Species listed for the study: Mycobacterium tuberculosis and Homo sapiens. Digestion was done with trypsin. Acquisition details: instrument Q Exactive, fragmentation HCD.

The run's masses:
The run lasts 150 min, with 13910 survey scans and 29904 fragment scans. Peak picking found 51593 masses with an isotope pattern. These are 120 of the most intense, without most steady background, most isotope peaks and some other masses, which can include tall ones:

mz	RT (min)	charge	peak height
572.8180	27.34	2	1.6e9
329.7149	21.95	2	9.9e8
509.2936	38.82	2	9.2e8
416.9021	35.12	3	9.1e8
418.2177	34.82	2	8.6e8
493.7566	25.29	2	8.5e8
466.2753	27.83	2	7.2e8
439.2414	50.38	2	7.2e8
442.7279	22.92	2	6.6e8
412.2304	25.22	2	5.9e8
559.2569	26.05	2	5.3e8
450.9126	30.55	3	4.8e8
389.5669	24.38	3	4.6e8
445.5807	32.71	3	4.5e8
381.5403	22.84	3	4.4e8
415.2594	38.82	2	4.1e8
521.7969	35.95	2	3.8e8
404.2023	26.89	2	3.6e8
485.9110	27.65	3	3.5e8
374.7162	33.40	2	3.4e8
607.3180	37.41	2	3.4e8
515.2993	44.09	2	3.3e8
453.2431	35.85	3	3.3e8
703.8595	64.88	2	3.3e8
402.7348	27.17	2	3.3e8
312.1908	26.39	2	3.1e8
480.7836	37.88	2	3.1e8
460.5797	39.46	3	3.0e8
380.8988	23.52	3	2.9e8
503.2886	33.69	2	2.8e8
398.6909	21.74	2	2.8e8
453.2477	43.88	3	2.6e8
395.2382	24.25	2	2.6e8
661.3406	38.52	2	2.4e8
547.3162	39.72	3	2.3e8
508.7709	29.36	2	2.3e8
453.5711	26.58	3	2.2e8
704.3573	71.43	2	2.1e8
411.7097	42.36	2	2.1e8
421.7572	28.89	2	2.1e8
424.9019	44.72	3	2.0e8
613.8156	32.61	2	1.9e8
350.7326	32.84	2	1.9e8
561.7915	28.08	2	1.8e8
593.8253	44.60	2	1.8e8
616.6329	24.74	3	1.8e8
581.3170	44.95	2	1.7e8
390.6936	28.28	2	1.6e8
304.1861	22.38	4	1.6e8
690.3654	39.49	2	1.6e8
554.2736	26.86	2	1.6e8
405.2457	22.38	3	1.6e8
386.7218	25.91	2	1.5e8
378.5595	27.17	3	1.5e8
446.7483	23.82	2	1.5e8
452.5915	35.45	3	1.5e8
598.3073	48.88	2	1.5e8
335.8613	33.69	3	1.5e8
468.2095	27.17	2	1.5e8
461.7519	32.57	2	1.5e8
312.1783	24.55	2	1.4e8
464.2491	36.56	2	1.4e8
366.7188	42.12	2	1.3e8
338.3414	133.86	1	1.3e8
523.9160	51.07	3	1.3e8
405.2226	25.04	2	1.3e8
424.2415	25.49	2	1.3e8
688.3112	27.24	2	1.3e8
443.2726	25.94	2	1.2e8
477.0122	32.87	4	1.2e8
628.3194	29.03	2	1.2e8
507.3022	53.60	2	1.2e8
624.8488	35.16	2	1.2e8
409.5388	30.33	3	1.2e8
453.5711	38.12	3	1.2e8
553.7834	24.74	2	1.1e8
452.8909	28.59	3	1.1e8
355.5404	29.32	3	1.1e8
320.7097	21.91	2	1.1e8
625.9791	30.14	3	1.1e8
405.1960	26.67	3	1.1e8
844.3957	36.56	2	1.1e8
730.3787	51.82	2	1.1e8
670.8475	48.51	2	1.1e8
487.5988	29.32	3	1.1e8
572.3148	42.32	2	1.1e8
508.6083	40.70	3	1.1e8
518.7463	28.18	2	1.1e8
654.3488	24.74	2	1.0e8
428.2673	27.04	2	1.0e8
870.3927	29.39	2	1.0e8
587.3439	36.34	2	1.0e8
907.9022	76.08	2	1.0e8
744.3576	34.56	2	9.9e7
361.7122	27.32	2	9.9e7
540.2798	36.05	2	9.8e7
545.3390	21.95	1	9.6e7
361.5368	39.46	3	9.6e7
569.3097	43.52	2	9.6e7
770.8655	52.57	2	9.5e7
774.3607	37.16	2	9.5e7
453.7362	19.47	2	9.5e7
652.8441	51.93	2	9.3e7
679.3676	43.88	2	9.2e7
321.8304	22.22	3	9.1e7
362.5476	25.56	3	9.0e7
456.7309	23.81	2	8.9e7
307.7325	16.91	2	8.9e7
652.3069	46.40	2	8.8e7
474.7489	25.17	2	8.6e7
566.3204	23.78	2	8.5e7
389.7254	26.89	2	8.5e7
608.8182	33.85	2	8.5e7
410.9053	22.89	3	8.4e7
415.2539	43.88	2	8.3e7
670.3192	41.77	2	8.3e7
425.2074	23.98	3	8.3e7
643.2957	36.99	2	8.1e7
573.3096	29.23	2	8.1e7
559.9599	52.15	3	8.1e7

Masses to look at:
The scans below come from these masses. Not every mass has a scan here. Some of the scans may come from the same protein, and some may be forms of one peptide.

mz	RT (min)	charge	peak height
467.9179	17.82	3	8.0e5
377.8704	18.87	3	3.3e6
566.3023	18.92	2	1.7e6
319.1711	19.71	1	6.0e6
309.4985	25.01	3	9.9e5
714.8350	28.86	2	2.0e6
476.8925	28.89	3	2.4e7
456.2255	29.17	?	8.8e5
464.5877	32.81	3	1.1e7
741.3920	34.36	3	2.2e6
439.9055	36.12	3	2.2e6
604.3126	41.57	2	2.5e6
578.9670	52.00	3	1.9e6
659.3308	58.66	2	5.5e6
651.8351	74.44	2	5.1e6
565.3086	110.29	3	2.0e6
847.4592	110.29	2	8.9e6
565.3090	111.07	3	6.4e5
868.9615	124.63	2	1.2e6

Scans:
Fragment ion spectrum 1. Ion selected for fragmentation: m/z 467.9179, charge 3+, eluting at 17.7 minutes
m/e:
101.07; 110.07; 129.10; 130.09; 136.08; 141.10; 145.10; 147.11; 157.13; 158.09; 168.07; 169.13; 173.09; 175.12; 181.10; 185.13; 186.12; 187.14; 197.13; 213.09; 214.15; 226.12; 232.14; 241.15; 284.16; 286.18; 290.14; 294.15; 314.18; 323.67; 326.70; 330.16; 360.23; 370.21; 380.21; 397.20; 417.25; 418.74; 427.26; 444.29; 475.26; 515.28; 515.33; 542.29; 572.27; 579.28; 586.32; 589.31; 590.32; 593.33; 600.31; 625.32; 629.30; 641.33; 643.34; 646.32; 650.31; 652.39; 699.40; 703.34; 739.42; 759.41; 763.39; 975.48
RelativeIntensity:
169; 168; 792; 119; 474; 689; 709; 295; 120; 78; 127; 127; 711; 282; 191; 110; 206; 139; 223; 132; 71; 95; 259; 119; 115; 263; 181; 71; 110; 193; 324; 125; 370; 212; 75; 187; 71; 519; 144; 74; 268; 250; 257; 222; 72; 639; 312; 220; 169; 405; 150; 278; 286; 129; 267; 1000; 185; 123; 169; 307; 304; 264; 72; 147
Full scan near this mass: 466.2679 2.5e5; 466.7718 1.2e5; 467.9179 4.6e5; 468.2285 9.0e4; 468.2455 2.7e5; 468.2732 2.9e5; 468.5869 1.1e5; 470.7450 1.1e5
Best candidate: [Carbamidomethyl]-KQLDTLGNDKGR
Confidence: moderate
Could also be: K[Carbamidomethyl]QLDTLGNDKGR (very low)
Localization is not certain.
From: Keratin, type II cytoskeletal 4 (KRT4, P19013) (or a close relative), a common contaminant
Interpreted peaks under the best match: imm Q at 101.07; y_1-NH3 at 158.09; y_1 at 175.12; b_1 at 186.12; y_2 at 232.14; b_2 at 314.18; y_6++ at 323.67; int. LDT at 330.16; y_3 at 360.23; y_7++ at 380.21; b_3 at 427.26; y_4 at 475.26; b_4 at 542.29; y_5-NH3 at 572.27; y_5 at 589.31; y_11-NH3++ at 600.31; b_5-H2O at 625.32; y_6-NH3 at 629.30; b_5 at 643.34; y_6 at 646.32; y_7 at 759.41; y_9 at 975.48

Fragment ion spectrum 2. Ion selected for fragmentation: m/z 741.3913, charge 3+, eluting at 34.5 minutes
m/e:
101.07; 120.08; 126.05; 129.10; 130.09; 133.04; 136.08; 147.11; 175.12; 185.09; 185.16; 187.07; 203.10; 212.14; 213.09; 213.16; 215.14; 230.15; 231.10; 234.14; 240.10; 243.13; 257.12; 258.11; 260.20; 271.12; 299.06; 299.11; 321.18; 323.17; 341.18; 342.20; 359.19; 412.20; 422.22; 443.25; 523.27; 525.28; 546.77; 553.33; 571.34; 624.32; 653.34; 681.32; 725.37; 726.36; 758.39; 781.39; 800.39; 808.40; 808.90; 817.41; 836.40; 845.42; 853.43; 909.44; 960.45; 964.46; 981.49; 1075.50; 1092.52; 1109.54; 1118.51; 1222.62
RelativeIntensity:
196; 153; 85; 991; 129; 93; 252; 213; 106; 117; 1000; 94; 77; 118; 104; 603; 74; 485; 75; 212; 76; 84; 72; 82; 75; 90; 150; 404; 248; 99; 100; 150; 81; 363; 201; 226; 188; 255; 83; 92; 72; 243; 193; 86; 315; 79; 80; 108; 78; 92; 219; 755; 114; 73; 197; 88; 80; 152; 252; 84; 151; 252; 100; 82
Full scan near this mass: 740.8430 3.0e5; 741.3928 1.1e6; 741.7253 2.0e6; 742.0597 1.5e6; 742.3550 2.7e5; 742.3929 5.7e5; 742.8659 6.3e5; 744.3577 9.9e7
Best candidate: VLETKW[Oxidation]NLLQQQTTTTSSK
Confidence: moderate
Could also be: nothing close
From: Keratin, type II cytoskeletal 4 (KRT4, P19013) (or a close relative), a common contaminant, if the peptide is right
Interpreted peaks: imm Q at 101.07; y_1-H2O at 129.10; y_1-NH3 at 130.09; y_1 at 147.11; a_2 at 185.16; y_4-NH3++ at 203.10; int. TK-H2O at 212.14; int. ET-H2O at 213.09; b_2 at 213.16; int. LE-CO at 215.14; int. TK at 230.15; int. ET at 231.10; y_2 at 234.14; int. LE at 243.13; int. QQ at 257.12; y_3 at 321.18; int. ETK-H2O at 341.18; b_3 at 342.20; int. ETK at 359.19; y_4 at 422.22; b_4 at 443.25; y_5 at 523.27; y_10-NH3++ at 546.77; b_5-H2O at 553.33; b_5 at 571.34; y_6 at 624.32; y_7 at 725.37; y_14-H2O++ at 817.41; y_8-NH3 at 836.40; y_8 at 853.43; y_9-NH3 at 964.46; y_9 at 981.49; y_10-NH3 at 1092.52; y_10 at 1109.54; y_11 at 1222.62

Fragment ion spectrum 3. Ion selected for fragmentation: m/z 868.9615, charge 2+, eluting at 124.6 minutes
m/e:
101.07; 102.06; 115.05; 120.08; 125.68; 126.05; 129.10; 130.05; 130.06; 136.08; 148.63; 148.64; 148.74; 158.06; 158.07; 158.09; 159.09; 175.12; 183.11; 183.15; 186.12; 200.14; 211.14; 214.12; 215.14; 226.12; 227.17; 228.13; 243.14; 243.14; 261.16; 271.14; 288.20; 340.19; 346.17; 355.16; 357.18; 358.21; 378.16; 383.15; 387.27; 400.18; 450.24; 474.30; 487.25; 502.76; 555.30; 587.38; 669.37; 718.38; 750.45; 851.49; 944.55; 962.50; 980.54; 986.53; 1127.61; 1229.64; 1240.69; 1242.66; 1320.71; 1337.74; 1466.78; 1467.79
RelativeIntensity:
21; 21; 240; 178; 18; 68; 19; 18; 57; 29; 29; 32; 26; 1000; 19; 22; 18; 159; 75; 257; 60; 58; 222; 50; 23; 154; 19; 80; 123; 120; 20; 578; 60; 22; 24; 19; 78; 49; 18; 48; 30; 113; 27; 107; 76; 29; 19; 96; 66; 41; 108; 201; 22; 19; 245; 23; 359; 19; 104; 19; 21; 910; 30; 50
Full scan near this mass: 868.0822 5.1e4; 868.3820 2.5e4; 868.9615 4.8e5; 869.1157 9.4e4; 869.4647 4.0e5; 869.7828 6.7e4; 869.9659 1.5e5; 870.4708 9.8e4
Best candidate: [Carbamyl]-NLEPLFETYLSVLR
Confidence: high
Could also be: nothing close
From: Keratin, type II cytoskeletal 4 (KRT4, P19013) (or a close relative), a common contaminant
Interpreted peaks: imm E at 102.06; imm F at 120.08; a_1 at 130.06; imm Y at 136.08; b_1 at 158.06; y_1-NH3 at 158.09; y_1 at 175.12; int. PL-CO at 183.15; int. PL at 211.14; a_2 at 243.14; int. LF at 261.16; b_2 at 271.14; y_2 at 288.20; int. LEP at 340.19; int. PLF at 358.21; b_3-NH3 at 383.15; y_3 at 387.27; b_3 at 400.18; y_4 at 474.30; int. EPLF at 487.25; y_9-H2O++ at 555.30; y_5 at 587.38; y_11++ at 669.37; y_6 at 750.45; y_7 at 851.49; y_8 at 980.54; y_9 at 1127.61; y_10 at 1240.69; y_11-NH3 at 1320.71; y_11 at 1337.74; y_12 at 1466.78; y_12 iso1 at 1467.79

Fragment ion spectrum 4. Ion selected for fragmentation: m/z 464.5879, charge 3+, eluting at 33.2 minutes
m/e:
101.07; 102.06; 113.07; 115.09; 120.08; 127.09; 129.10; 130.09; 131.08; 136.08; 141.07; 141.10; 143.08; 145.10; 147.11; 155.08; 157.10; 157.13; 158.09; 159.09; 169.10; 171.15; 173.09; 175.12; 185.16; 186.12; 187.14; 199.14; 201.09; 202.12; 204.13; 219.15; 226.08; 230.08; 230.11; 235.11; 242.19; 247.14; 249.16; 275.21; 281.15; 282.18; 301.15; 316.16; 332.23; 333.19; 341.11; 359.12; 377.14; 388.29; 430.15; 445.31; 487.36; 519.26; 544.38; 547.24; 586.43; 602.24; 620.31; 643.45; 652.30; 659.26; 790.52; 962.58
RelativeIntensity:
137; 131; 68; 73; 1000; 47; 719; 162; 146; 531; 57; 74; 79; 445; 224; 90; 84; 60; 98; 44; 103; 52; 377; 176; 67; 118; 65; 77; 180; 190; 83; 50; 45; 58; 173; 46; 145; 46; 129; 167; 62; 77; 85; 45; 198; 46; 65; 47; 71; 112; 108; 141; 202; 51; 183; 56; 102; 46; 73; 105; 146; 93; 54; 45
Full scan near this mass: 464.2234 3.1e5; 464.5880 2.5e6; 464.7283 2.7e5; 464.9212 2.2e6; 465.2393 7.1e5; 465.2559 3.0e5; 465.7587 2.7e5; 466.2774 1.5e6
Best candidate: TAAENDFVVLK[Carbamidomethyl]K
Confidence: low
Could also be: [Carbamidomethyl]-TAAENDFVVLKK (very low); TAAE[Carbamidomethyl]NDFVVLKK (very low)
Localization is not certain.
From: Keratin, type II cytoskeletal 4 (KRT4, P19013) (or a close relative), a common contaminant, if the peptide is right
Interpreted peaks under the best match: imm E at 102.06; imm F at 120.08; y_1-H2O at 129.10; y_1-NH3 at 130.09; a_2 at 145.10; y_1 at 147.11; b_2-H2O at 155.08; b_2 at 173.09; y_2 at 332.23; int. END-H2O at 341.11; int. END at 359.12; int. NDF at 377.14; y_3 at 445.31; y_4 at 544.38; b_6 at 602.24; y_5 at 643.45; y_6 at 790.52

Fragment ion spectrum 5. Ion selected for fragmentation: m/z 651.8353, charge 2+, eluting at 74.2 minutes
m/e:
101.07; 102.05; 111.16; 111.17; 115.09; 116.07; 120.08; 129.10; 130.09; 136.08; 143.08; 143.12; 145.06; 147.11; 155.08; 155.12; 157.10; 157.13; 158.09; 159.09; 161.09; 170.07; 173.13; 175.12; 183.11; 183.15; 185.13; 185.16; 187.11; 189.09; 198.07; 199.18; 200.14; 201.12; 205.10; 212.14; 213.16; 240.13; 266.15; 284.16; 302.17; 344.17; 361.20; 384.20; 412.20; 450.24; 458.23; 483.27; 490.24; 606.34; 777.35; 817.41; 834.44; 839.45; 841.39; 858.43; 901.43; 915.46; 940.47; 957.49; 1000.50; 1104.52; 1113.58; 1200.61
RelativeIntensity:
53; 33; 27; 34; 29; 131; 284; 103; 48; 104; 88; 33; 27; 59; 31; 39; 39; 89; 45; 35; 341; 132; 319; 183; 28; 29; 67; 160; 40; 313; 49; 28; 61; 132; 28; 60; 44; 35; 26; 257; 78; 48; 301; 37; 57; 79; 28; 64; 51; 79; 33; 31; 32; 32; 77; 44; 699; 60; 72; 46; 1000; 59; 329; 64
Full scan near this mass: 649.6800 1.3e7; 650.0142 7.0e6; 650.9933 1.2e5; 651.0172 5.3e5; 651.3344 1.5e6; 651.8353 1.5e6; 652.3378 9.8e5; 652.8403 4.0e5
Best candidate: TVTVPM[Oxidation]YRYR at M+1
Confidence: high
Could also be: nothing close
From: Isoform 6 of Potassium voltage-gated channel subfamily KQT member 2 (KCNQ2, O43526-6)
Interpreted peaks: imm Y at 136.08; y_1-NH3 at 158.09; a_2 at 173.13; y_1 at 175.12; b_2-H2O at 183.11; b_2 at 201.12; b_3-H2O at 284.16; b_3 at 302.17; y_6 at 901.43; y_7 at 1000.50; y_9 at 1200.61

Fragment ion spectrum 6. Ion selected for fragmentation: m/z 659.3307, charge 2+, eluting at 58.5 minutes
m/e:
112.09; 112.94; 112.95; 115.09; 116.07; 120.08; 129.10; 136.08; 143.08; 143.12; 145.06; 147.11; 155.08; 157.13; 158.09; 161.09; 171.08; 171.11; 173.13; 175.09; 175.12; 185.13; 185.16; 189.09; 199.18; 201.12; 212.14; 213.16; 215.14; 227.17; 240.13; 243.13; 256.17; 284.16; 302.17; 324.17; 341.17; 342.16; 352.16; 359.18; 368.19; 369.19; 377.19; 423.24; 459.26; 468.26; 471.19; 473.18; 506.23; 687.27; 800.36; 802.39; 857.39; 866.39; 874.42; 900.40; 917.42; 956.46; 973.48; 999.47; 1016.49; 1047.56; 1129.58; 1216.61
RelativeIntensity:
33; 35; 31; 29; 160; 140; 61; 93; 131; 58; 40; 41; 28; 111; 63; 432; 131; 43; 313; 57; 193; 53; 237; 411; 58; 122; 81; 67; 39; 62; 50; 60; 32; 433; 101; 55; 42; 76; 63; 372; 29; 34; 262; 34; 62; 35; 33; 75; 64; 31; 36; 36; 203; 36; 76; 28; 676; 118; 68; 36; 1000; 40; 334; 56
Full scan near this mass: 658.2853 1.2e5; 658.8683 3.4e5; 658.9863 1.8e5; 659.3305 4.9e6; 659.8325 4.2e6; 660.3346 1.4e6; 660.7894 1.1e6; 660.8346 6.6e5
Best candidate: TVTVPM[Dioxidation]YRYR
Confidence: high
Could also be: nothing close
From: Isoform 6 of Potassium voltage-gated channel subfamily KQT member 2 (KCNQ2, O43526-6)
Interpreted peaks: imm R-NH3 at 112.09; imm Y at 136.08; y_1-NH3 at 158.09; a_2 at 173.13; y_1 at 175.12; b_2 at 201.12; b_3-H2O at 284.16; b_3 at 302.17; y_6-NH3 at 900.40; y_6 at 917.42; y_7-NH3 at 999.47; y_7 at 1016.49; y_9 at 1216.61

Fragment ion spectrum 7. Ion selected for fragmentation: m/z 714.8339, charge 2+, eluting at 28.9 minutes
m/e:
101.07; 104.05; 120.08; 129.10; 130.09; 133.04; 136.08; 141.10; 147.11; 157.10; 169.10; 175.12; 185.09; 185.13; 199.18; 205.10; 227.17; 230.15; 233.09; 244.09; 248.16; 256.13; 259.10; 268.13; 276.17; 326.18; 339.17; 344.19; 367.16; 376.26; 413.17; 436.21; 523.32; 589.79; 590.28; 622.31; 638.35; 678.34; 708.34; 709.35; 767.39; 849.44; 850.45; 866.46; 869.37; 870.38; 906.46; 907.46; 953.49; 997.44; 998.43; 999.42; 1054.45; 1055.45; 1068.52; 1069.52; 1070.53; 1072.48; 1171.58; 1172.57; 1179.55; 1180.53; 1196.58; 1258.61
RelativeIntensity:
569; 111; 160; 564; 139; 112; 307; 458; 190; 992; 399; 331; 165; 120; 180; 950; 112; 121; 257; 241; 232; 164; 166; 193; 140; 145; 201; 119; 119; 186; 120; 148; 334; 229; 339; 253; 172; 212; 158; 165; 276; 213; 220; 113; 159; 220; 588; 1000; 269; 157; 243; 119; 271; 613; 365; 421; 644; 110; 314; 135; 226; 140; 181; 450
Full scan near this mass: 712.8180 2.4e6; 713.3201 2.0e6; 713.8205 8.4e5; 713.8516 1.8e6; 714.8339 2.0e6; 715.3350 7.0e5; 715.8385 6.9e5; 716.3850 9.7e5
Best candidate: TMQDSVEDFKTK
Confidence: very high
Could also be: nothing close
From: Keratin, type II cytoskeletal 4 (KRT4, P19013) (or a close relative), a common contaminant
Interpreted peaks: imm Q at 101.07; imm M at 104.05; imm F at 120.08; y_1-H2O at 129.10; y_1-NH3 at 130.09; y_1 at 147.11; a_2 at 205.10; y_2-H2O at 230.15; b_2 at 233.09; y_2 at 248.16; y_3 at 376.26; y_4 at 523.32; y_10-H2O++ at 589.79; y_10-NH3++ at 590.28; y_5 at 638.35; y_6 at 767.39; y_7-NH3 at 849.44; y_7-NH3 iso1 at 850.45; y_7 at 866.46; y_8 at 953.49; y_9 at 1068.52; y_10-NH3 at 1179.55; y_10 at 1196.58
Apparently also in the isolation window: APSTYGGGLSVSSSR (2+), giving b_2 at 169.10; y_1 at 175.12; b_3 at 256.13; y_4 at 436.21; y_6 at 622.31; y_10 at 906.46; y_11 at 1069.52

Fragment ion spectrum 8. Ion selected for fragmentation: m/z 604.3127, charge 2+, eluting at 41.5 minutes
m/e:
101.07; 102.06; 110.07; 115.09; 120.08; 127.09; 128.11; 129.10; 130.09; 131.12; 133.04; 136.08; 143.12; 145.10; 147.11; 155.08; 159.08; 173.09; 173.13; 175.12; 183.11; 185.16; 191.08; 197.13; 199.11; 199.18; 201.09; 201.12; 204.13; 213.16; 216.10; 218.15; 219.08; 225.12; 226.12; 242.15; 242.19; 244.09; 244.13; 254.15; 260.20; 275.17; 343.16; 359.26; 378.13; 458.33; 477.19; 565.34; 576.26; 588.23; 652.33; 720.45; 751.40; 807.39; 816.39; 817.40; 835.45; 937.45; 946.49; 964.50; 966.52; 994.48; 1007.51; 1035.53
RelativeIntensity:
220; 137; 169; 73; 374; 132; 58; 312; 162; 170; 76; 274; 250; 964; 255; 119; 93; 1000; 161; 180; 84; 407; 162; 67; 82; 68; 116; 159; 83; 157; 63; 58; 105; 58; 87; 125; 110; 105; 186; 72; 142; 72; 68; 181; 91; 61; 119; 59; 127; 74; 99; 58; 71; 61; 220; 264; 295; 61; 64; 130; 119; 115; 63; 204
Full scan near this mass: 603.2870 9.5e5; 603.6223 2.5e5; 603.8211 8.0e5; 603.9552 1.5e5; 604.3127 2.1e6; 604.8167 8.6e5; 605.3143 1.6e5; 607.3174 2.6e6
Best candidate: TAAEN[Deamidated]DFVVLK
Confidence: high
Could also be: nothing close
From: Keratin, type II cytoskeletal 4 (KRT4, P19013) (or a close relative), a common contaminant
Interpreted peaks: imm E at 102.06; imm F at 120.08; y_1-H2O at 129.10; y_1-NH3 at 130.09; a_2 at 145.10; y_1 at 147.11; b_2-H2O at 155.08; b_2 at 173.09; int. VL-CO at 185.16; int. AE at 201.09; int. VL at 213.16; b_3-H2O at 226.12; y_2-H2O at 242.19; b_3 at 244.13; y_2 at 260.20; y_3 at 359.26; int. N[Deamidated]DF at 378.13; y_4 at 458.33; int. N[Deamidated]DFV at 477.19; y_7 at 835.45; y_8-H2O at 946.49; y_8 at 964.50; y_9 at 1035.53

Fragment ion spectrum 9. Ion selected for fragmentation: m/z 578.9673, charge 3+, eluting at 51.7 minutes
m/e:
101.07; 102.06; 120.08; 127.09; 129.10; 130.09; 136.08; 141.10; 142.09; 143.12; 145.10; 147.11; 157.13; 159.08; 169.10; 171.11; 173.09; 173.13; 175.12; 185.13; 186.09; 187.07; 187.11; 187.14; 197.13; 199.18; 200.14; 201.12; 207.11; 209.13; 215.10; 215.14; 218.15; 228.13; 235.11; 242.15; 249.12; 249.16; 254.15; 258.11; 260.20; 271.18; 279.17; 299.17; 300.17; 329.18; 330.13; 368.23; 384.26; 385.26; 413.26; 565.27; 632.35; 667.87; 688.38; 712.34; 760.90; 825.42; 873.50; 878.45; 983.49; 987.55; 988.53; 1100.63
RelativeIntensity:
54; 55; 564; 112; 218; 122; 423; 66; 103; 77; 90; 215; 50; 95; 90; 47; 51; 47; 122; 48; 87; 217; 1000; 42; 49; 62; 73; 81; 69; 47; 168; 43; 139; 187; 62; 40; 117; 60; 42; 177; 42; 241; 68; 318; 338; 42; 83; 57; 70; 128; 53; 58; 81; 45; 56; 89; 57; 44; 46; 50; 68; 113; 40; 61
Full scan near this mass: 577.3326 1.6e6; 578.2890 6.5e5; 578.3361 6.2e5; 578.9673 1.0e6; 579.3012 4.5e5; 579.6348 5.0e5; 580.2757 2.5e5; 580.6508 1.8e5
Best candidate: DVDAAYLNK[Carbamidomethyl]VELEAK
Confidence: moderate
Could also be: DVDAAYLNKVE[Carbamidomethyl]LEAK (very low)
Localization is not certain.
From: Keratin, type II cytoskeletal 4 (KRT4, P19013) (or a close relative), a common contaminant, if the peptide is right
Interpreted peaks under the best match: imm E at 102.06; y_1-H2O at 129.10; y_1-NH3 at 130.09; imm Y at 136.08; y_1 at 147.11; a_2 at 187.11; y_2-H2O at 200.14; y_2-NH3 at 201.12; b_2 at 215.10; y_2 at 218.15; int. DAA at 258.11; y_3-H2O at 329.18; b_3 at 330.13; b_10-NH3++ at 565.27; y_10++ at 632.35; y_11++ at 667.87; y_6 at 688.38; y_13++ at 760.90; y_7 at 873.50; y_8 at 987.55; y_9 at 1100.63

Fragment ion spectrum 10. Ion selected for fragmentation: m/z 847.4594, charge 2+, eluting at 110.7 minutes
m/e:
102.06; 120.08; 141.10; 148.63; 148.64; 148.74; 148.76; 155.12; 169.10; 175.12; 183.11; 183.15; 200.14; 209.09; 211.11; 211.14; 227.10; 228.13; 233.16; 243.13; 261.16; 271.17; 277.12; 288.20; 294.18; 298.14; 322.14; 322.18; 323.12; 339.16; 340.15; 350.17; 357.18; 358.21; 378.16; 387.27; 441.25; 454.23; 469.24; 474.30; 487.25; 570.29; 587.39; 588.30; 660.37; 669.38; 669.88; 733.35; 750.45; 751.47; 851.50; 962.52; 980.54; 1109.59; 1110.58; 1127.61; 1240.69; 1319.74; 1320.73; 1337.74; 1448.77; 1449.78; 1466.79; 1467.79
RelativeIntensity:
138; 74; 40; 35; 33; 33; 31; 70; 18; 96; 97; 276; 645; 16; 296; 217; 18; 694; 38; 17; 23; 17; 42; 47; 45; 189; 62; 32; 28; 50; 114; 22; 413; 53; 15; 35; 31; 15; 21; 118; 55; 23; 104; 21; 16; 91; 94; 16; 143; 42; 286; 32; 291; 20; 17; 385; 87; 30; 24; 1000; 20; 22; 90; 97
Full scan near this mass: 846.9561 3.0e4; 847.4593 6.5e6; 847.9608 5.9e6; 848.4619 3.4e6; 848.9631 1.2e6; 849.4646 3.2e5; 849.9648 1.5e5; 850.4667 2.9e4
Against scan 3, the neutral mass is about 43.00 Da lighter. Recurring here: scan 3's y_6, y_7, y_8, y_9, y_10, y_11, y_11++ and y_12. Moved by the same mass: that scan's b_2 to 228.13, b_3 to 357.18.
Best candidate: NLEPLFETYLSVLR
Confidence: very high
Could also be: nothing close
From: Keratin, type II cytoskeletal 4 (KRT4, P19013) (or a close relative), a common contaminant
Interpreted peaks: imm E at 102.06; imm F at 120.08; y_1 at 175.12; int. PL-CO at 183.15; a_2 at 200.14; int. EP-H2O at 209.09; b_2-NH3 at 211.11; int. PL at 211.14; int. EP at 227.10; b_2 at 228.13; int. LF-CO at 233.16; int. LE at 243.13; int. LF at 261.16; y_2-NH3 at 271.17; int. FE at 277.12; y_2 at 288.20; b_3-H2O at 339.16; b_3-NH3 at 340.15; b_3 at 357.18; int. PLF at 358.21; int. FET at 378.16; y_3 at 387.27; b_4 at 454.23; y_4 at 474.30; int. EPLF at 487.25; y_5 at 587.39; int. PLFET at 588.30; y_11-H2O++ at 660.37; y_11++ at 669.38; y_11++ iso1 at 669.88; y_6 at 750.45; y_7 at 851.50; y_8-H2O at 962.52; y_8 at 980.54; y_9-H2O at 1109.59; y_9-NH3 at 1110.58; y_9 at 1127.61; y_10 at 1240.69; y_11-H2O at 1319.74; y_11 at 1337.74; y_12-H2O at 1448.77; y_12-H2O iso1 at 1449.78; y_12 at 1466.79; y_12 iso1 at 1467.79

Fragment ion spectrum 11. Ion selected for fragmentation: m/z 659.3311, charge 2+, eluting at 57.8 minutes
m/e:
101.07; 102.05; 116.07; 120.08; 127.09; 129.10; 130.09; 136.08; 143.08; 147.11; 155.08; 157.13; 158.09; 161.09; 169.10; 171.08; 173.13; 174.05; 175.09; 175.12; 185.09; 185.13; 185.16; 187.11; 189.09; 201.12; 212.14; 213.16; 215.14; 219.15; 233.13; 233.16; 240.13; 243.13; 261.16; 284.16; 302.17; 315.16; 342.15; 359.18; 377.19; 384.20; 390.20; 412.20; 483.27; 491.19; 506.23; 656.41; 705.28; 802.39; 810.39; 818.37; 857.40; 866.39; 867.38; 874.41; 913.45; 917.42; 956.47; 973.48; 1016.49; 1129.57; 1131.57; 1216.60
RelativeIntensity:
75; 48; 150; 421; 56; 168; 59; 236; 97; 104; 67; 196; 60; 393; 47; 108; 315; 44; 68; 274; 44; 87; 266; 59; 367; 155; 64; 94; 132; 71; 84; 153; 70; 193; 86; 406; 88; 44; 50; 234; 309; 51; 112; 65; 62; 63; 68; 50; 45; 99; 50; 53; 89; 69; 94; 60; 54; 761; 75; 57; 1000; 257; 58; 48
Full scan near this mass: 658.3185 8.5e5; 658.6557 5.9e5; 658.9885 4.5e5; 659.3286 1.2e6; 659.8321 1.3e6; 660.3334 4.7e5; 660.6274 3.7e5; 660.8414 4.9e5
Best candidate: TVTVP[Oxidation]M[Oxidation]YRYR
Confidence: low
Could also be: nothing close
From: Isoform 6 of Potassium voltage-gated channel subfamily KQT member 2 (KCNQ2, O43526-6), if the peptide is right
Interpreted peaks: imm Y at 136.08; y_1-NH3 at 158.09; a_2 at 173.13; y_1 at 175.12; b_2 at 201.12; b_3-H2O at 284.16; b_3 at 302.17; y_6 at 917.42; y_7 at 1016.49; y_9 at 1216.60

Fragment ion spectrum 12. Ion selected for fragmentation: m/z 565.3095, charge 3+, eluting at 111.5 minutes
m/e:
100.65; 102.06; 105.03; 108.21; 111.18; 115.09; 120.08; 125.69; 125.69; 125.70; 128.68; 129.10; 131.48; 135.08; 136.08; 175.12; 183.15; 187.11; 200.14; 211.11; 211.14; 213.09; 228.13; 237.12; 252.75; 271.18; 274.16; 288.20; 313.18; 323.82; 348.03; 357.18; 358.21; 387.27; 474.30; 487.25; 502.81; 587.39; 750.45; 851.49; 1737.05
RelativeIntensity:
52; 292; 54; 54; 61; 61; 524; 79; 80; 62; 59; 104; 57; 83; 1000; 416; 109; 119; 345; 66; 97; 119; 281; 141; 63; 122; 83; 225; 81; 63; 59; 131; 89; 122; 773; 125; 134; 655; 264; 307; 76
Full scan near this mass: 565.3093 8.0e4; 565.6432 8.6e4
The same neutral mass as scan 10, in a different charge state. Recurring here: scan 10's b_3, y_1, y_2, y_3, y_4, y_5, y_6 and y_7.
Best candidate: NLEPLFETYLSVLR
Confidence: very high
Could also be: nothing close
From: Keratin, type II cytoskeletal 4 (KRT4, P19013) (or a close relative), a common contaminant
Interpreted peaks: imm E at 102.06; imm F at 120.08; imm Y at 136.08; y_1 at 175.12; int. PL-CO at 183.15; int. SV at 187.11; a_2 at 200.14; b_2-NH3 at 211.11; int. PL at 211.14; b_2 at 228.13; y_2-NH3 at 271.18; y_2 at 288.20; b_3 at 357.18; y_3 at 387.27; y_4 at 474.30; int. EPLF at 487.25; y_5 at 587.39; y_6 at 750.45; y_7 at 851.49

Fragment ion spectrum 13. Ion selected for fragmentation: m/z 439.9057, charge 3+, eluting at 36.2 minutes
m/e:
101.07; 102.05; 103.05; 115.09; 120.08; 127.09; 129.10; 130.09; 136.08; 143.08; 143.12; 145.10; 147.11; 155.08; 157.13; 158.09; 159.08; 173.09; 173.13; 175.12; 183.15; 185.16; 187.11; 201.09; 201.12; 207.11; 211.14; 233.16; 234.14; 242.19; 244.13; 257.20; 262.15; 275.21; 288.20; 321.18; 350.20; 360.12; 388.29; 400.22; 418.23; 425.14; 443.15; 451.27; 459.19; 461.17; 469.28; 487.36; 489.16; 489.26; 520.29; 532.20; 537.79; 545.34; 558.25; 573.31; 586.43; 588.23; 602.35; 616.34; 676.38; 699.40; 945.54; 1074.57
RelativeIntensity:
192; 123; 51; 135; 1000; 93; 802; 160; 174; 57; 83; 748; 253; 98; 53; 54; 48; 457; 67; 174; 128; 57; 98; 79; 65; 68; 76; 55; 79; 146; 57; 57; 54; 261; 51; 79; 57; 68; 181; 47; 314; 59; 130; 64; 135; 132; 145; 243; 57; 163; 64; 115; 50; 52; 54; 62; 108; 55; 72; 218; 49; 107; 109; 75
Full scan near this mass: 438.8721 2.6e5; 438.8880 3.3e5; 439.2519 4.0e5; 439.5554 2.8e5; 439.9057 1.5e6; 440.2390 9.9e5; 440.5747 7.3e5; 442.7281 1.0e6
Against scan 8, the neutral mass is about 110.08 Da heavier. Shared peaks include that scan's b_2, b_3 and y_1. Shifted by that mass: that scan's y_7 to 945.54 (y_8 here), y_8 to 1074.57 (y_9 here).
Best candidate: TAAEN[Ammonia-loss]DFVVLKK
Confidence: moderate
Could also be: nothing close
From: Keratin, type II cytoskeletal 4 (KRT4, P19013) (or a close relative), a common contaminant, if the peptide is right
Interpreted peaks: imm E at 102.05; int. AA-CO at 115.09; imm F at 120.08; y_1-H2O at 129.10; y_1-NH3 at 130.09; int. AA at 143.08; a_2 at 145.10; y_1 at 147.11; b_2-H2O at 155.08; b_2 at 173.09; int. AE at 201.09; int. LK at 242.19; b_3 at 244.13; y_2-H2O at 257.20; y_2 at 275.21; int. N[Ammonia-loss]DF at 360.12; y_3 at 388.29; int. N[Ammonia-loss]DFV at 459.19; y_4 at 487.36; int. EN[Ammonia-loss]DF at 489.16; y_9++ at 537.79; y_10++ at 573.31; y_5 at 586.43; y_8 at 945.54; y_9 at 1074.57

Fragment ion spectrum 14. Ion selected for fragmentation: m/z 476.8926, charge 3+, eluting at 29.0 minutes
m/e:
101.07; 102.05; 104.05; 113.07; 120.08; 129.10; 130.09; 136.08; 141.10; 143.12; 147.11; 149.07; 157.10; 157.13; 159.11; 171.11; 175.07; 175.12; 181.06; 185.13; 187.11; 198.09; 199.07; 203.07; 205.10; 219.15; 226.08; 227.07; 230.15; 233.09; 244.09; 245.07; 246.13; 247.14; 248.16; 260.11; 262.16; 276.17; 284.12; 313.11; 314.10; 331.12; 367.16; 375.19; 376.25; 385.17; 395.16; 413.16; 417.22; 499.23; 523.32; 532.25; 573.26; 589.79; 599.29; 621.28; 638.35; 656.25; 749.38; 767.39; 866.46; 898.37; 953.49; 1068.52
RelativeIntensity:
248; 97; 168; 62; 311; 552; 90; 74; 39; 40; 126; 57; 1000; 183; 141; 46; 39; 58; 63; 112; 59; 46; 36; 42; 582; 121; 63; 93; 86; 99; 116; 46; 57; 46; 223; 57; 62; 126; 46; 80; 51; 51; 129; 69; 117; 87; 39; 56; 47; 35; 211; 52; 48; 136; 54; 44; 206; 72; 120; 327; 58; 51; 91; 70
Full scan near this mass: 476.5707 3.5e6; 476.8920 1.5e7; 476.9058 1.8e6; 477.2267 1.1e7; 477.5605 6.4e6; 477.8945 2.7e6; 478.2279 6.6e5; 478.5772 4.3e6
Same neutral mass as scan 7, in a different charge state and at about the same time. The peaks in common include that scan's y_2, y_3, y_4, y_5, y_6, y_7, y_8 and y_9.
Best candidate: TMQDSVEDFKTK
Confidence: very high
Could also be: nothing close
From: Keratin, type II cytoskeletal 4 (KRT4, P19013) (or a close relative), a common contaminant
Interpreted peaks: imm Q at 101.07; imm E at 102.05; imm M at 104.05; imm F at 120.08; y_1-H2O at 129.10; y_1-NH3 at 130.09; y_1 at 147.11; int. SV-CO at 159.11; int. DS-CO at 175.07; int. SV at 187.11; int. DS at 203.07; a_2 at 205.10; int. ED-H2O at 227.07; y_2-H2O at 230.15; b_2 at 233.09; int. QD at 244.09; int. ED at 245.07; y_2 at 248.16; int. MQ at 260.11; y_4++ at 262.16; int. FK at 276.17; int. QDS-H2O at 313.11; int. QDS at 331.12; y_6-H2O++ at 375.19; y_3 at 376.25; y_4 at 523.32; y_10-H2O++ at 589.79; y_5 at 638.35; y_6-H2O at 749.38; y_6 at 767.39; y_7 at 866.46; y_8 at 953.49; y_9 at 1068.52

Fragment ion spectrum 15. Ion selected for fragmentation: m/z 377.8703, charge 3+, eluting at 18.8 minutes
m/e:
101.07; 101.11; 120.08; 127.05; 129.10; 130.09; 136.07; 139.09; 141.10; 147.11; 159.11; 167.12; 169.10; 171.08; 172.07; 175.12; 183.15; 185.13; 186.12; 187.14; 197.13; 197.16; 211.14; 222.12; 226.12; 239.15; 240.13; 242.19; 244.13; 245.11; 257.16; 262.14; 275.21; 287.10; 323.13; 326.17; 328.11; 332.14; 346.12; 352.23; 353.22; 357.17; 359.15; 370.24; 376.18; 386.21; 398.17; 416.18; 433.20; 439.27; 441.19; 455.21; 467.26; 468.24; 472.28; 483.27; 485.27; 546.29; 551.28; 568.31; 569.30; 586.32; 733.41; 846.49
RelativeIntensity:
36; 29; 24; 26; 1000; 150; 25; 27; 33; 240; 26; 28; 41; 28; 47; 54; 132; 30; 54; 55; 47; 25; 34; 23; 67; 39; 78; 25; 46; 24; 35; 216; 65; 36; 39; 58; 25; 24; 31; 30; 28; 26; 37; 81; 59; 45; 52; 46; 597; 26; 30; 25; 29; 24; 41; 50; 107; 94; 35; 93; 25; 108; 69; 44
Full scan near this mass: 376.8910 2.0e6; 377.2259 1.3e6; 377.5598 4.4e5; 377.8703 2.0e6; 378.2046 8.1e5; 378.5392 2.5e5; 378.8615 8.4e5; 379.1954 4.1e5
Best candidate: KQLDTLGNDK
Confidence: very high
Could also be: nothing close
From: Keratin, type II cytoskeletal 4 (KRT4, P19013) (or a close relative), a common contaminant
Interpreted peaks: imm Q at 101.07; a_1 at 101.11; b_2-H2O++ at 120.08; y_1-H2O at 129.10; y_1-NH3 at 130.09; y_1 at 147.11; int. GN at 172.07; b_2-H2O at 239.15; b_2-NH3 at 240.13; y_2-H2O at 244.13; y_2-NH3 at 245.11; b_2 at 257.16; y_2 at 262.14; int. GND at 287.10; b_3-H2O at 352.23; b_3-NH3 at 353.22; int. QLD at 357.17; y_3-NH3 at 359.15; b_3 at 370.24; y_3 at 376.18; y_4-NH3 at 416.18; y_4 at 433.20; b_4-H2O at 467.26; b_4-NH3 at 468.24; b_4 at 485.27; y_5 at 546.29; b_5-H2O at 568.31; b_5 at 586.32

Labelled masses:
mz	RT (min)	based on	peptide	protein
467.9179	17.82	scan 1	[Carbamidomethyl]-KQLDTLGNDKGR (site uncertain)	KRT4 (or a close relative), a contaminant
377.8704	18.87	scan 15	KQLDTLGNDK	KRT4 (or a close relative), a contaminant
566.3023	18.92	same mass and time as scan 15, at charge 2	KQLDTLGNDK	KRT4 (or a close relative), a contaminant
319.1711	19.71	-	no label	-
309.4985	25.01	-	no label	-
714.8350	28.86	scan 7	TMQDSVEDFKTK	KRT4 (or a close relative), a contaminant
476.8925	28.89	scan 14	TMQDSVEDFKTK	KRT4 (or a close relative), a contaminant
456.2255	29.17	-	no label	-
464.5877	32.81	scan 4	TAAENDFVVLK[Carbamidomethyl]K (only a guess)	KRT4 (or a close relative), a contaminant, if the peptide is right
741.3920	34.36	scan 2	VLETKW[Oxidation]NLLQQQTTTTSSK (uncertain)	KRT4 (or a close relative), a contaminant, if the peptide is right
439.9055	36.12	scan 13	TAAEN[Ammonia-loss]DFVVLKK (uncertain)	KRT4 (or a close relative), a contaminant, if the peptide is right
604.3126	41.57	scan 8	TAAEN[Deamidated]DFVVLK	KRT4 (or a close relative), a contaminant
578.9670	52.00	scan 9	DVDAAYLNK[Carbamidomethyl]VELEAK (uncertain)	KRT4 (or a close relative), a contaminant, if the peptide is right
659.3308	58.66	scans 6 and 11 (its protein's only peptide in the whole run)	TVTVPM[Dioxidation]YRYR	KCNQ2 (rests on one peptide)
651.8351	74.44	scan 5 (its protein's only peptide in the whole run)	TVTVPM[Oxidation]YRYR at M+1	KCNQ2 (rests on one peptide)
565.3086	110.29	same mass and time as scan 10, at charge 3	NLEPLFETYLSVLR	KRT4 (or a close relative), a contaminant
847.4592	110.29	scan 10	NLEPLFETYLSVLR	KRT4 (or a close relative), a contaminant
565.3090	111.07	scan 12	NLEPLFETYLSVLR	KRT4 (or a close relative), a contaminant
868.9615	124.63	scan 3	[Carbamyl]-NLEPLFETYLSVLR	KRT4 (or a close relative), a contaminant

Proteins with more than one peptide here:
- Scans 1, 3, 7, 8, 10, 12, 14 and 15: 5 peptides of Keratin, type II cytoskeletal 4 (KRT4, P19013), a common contaminant. These scans cover residues 183-208, 215-226 and 235-245 of its 520 residues. Scans 2, 4, 9 and 13 may belong here too.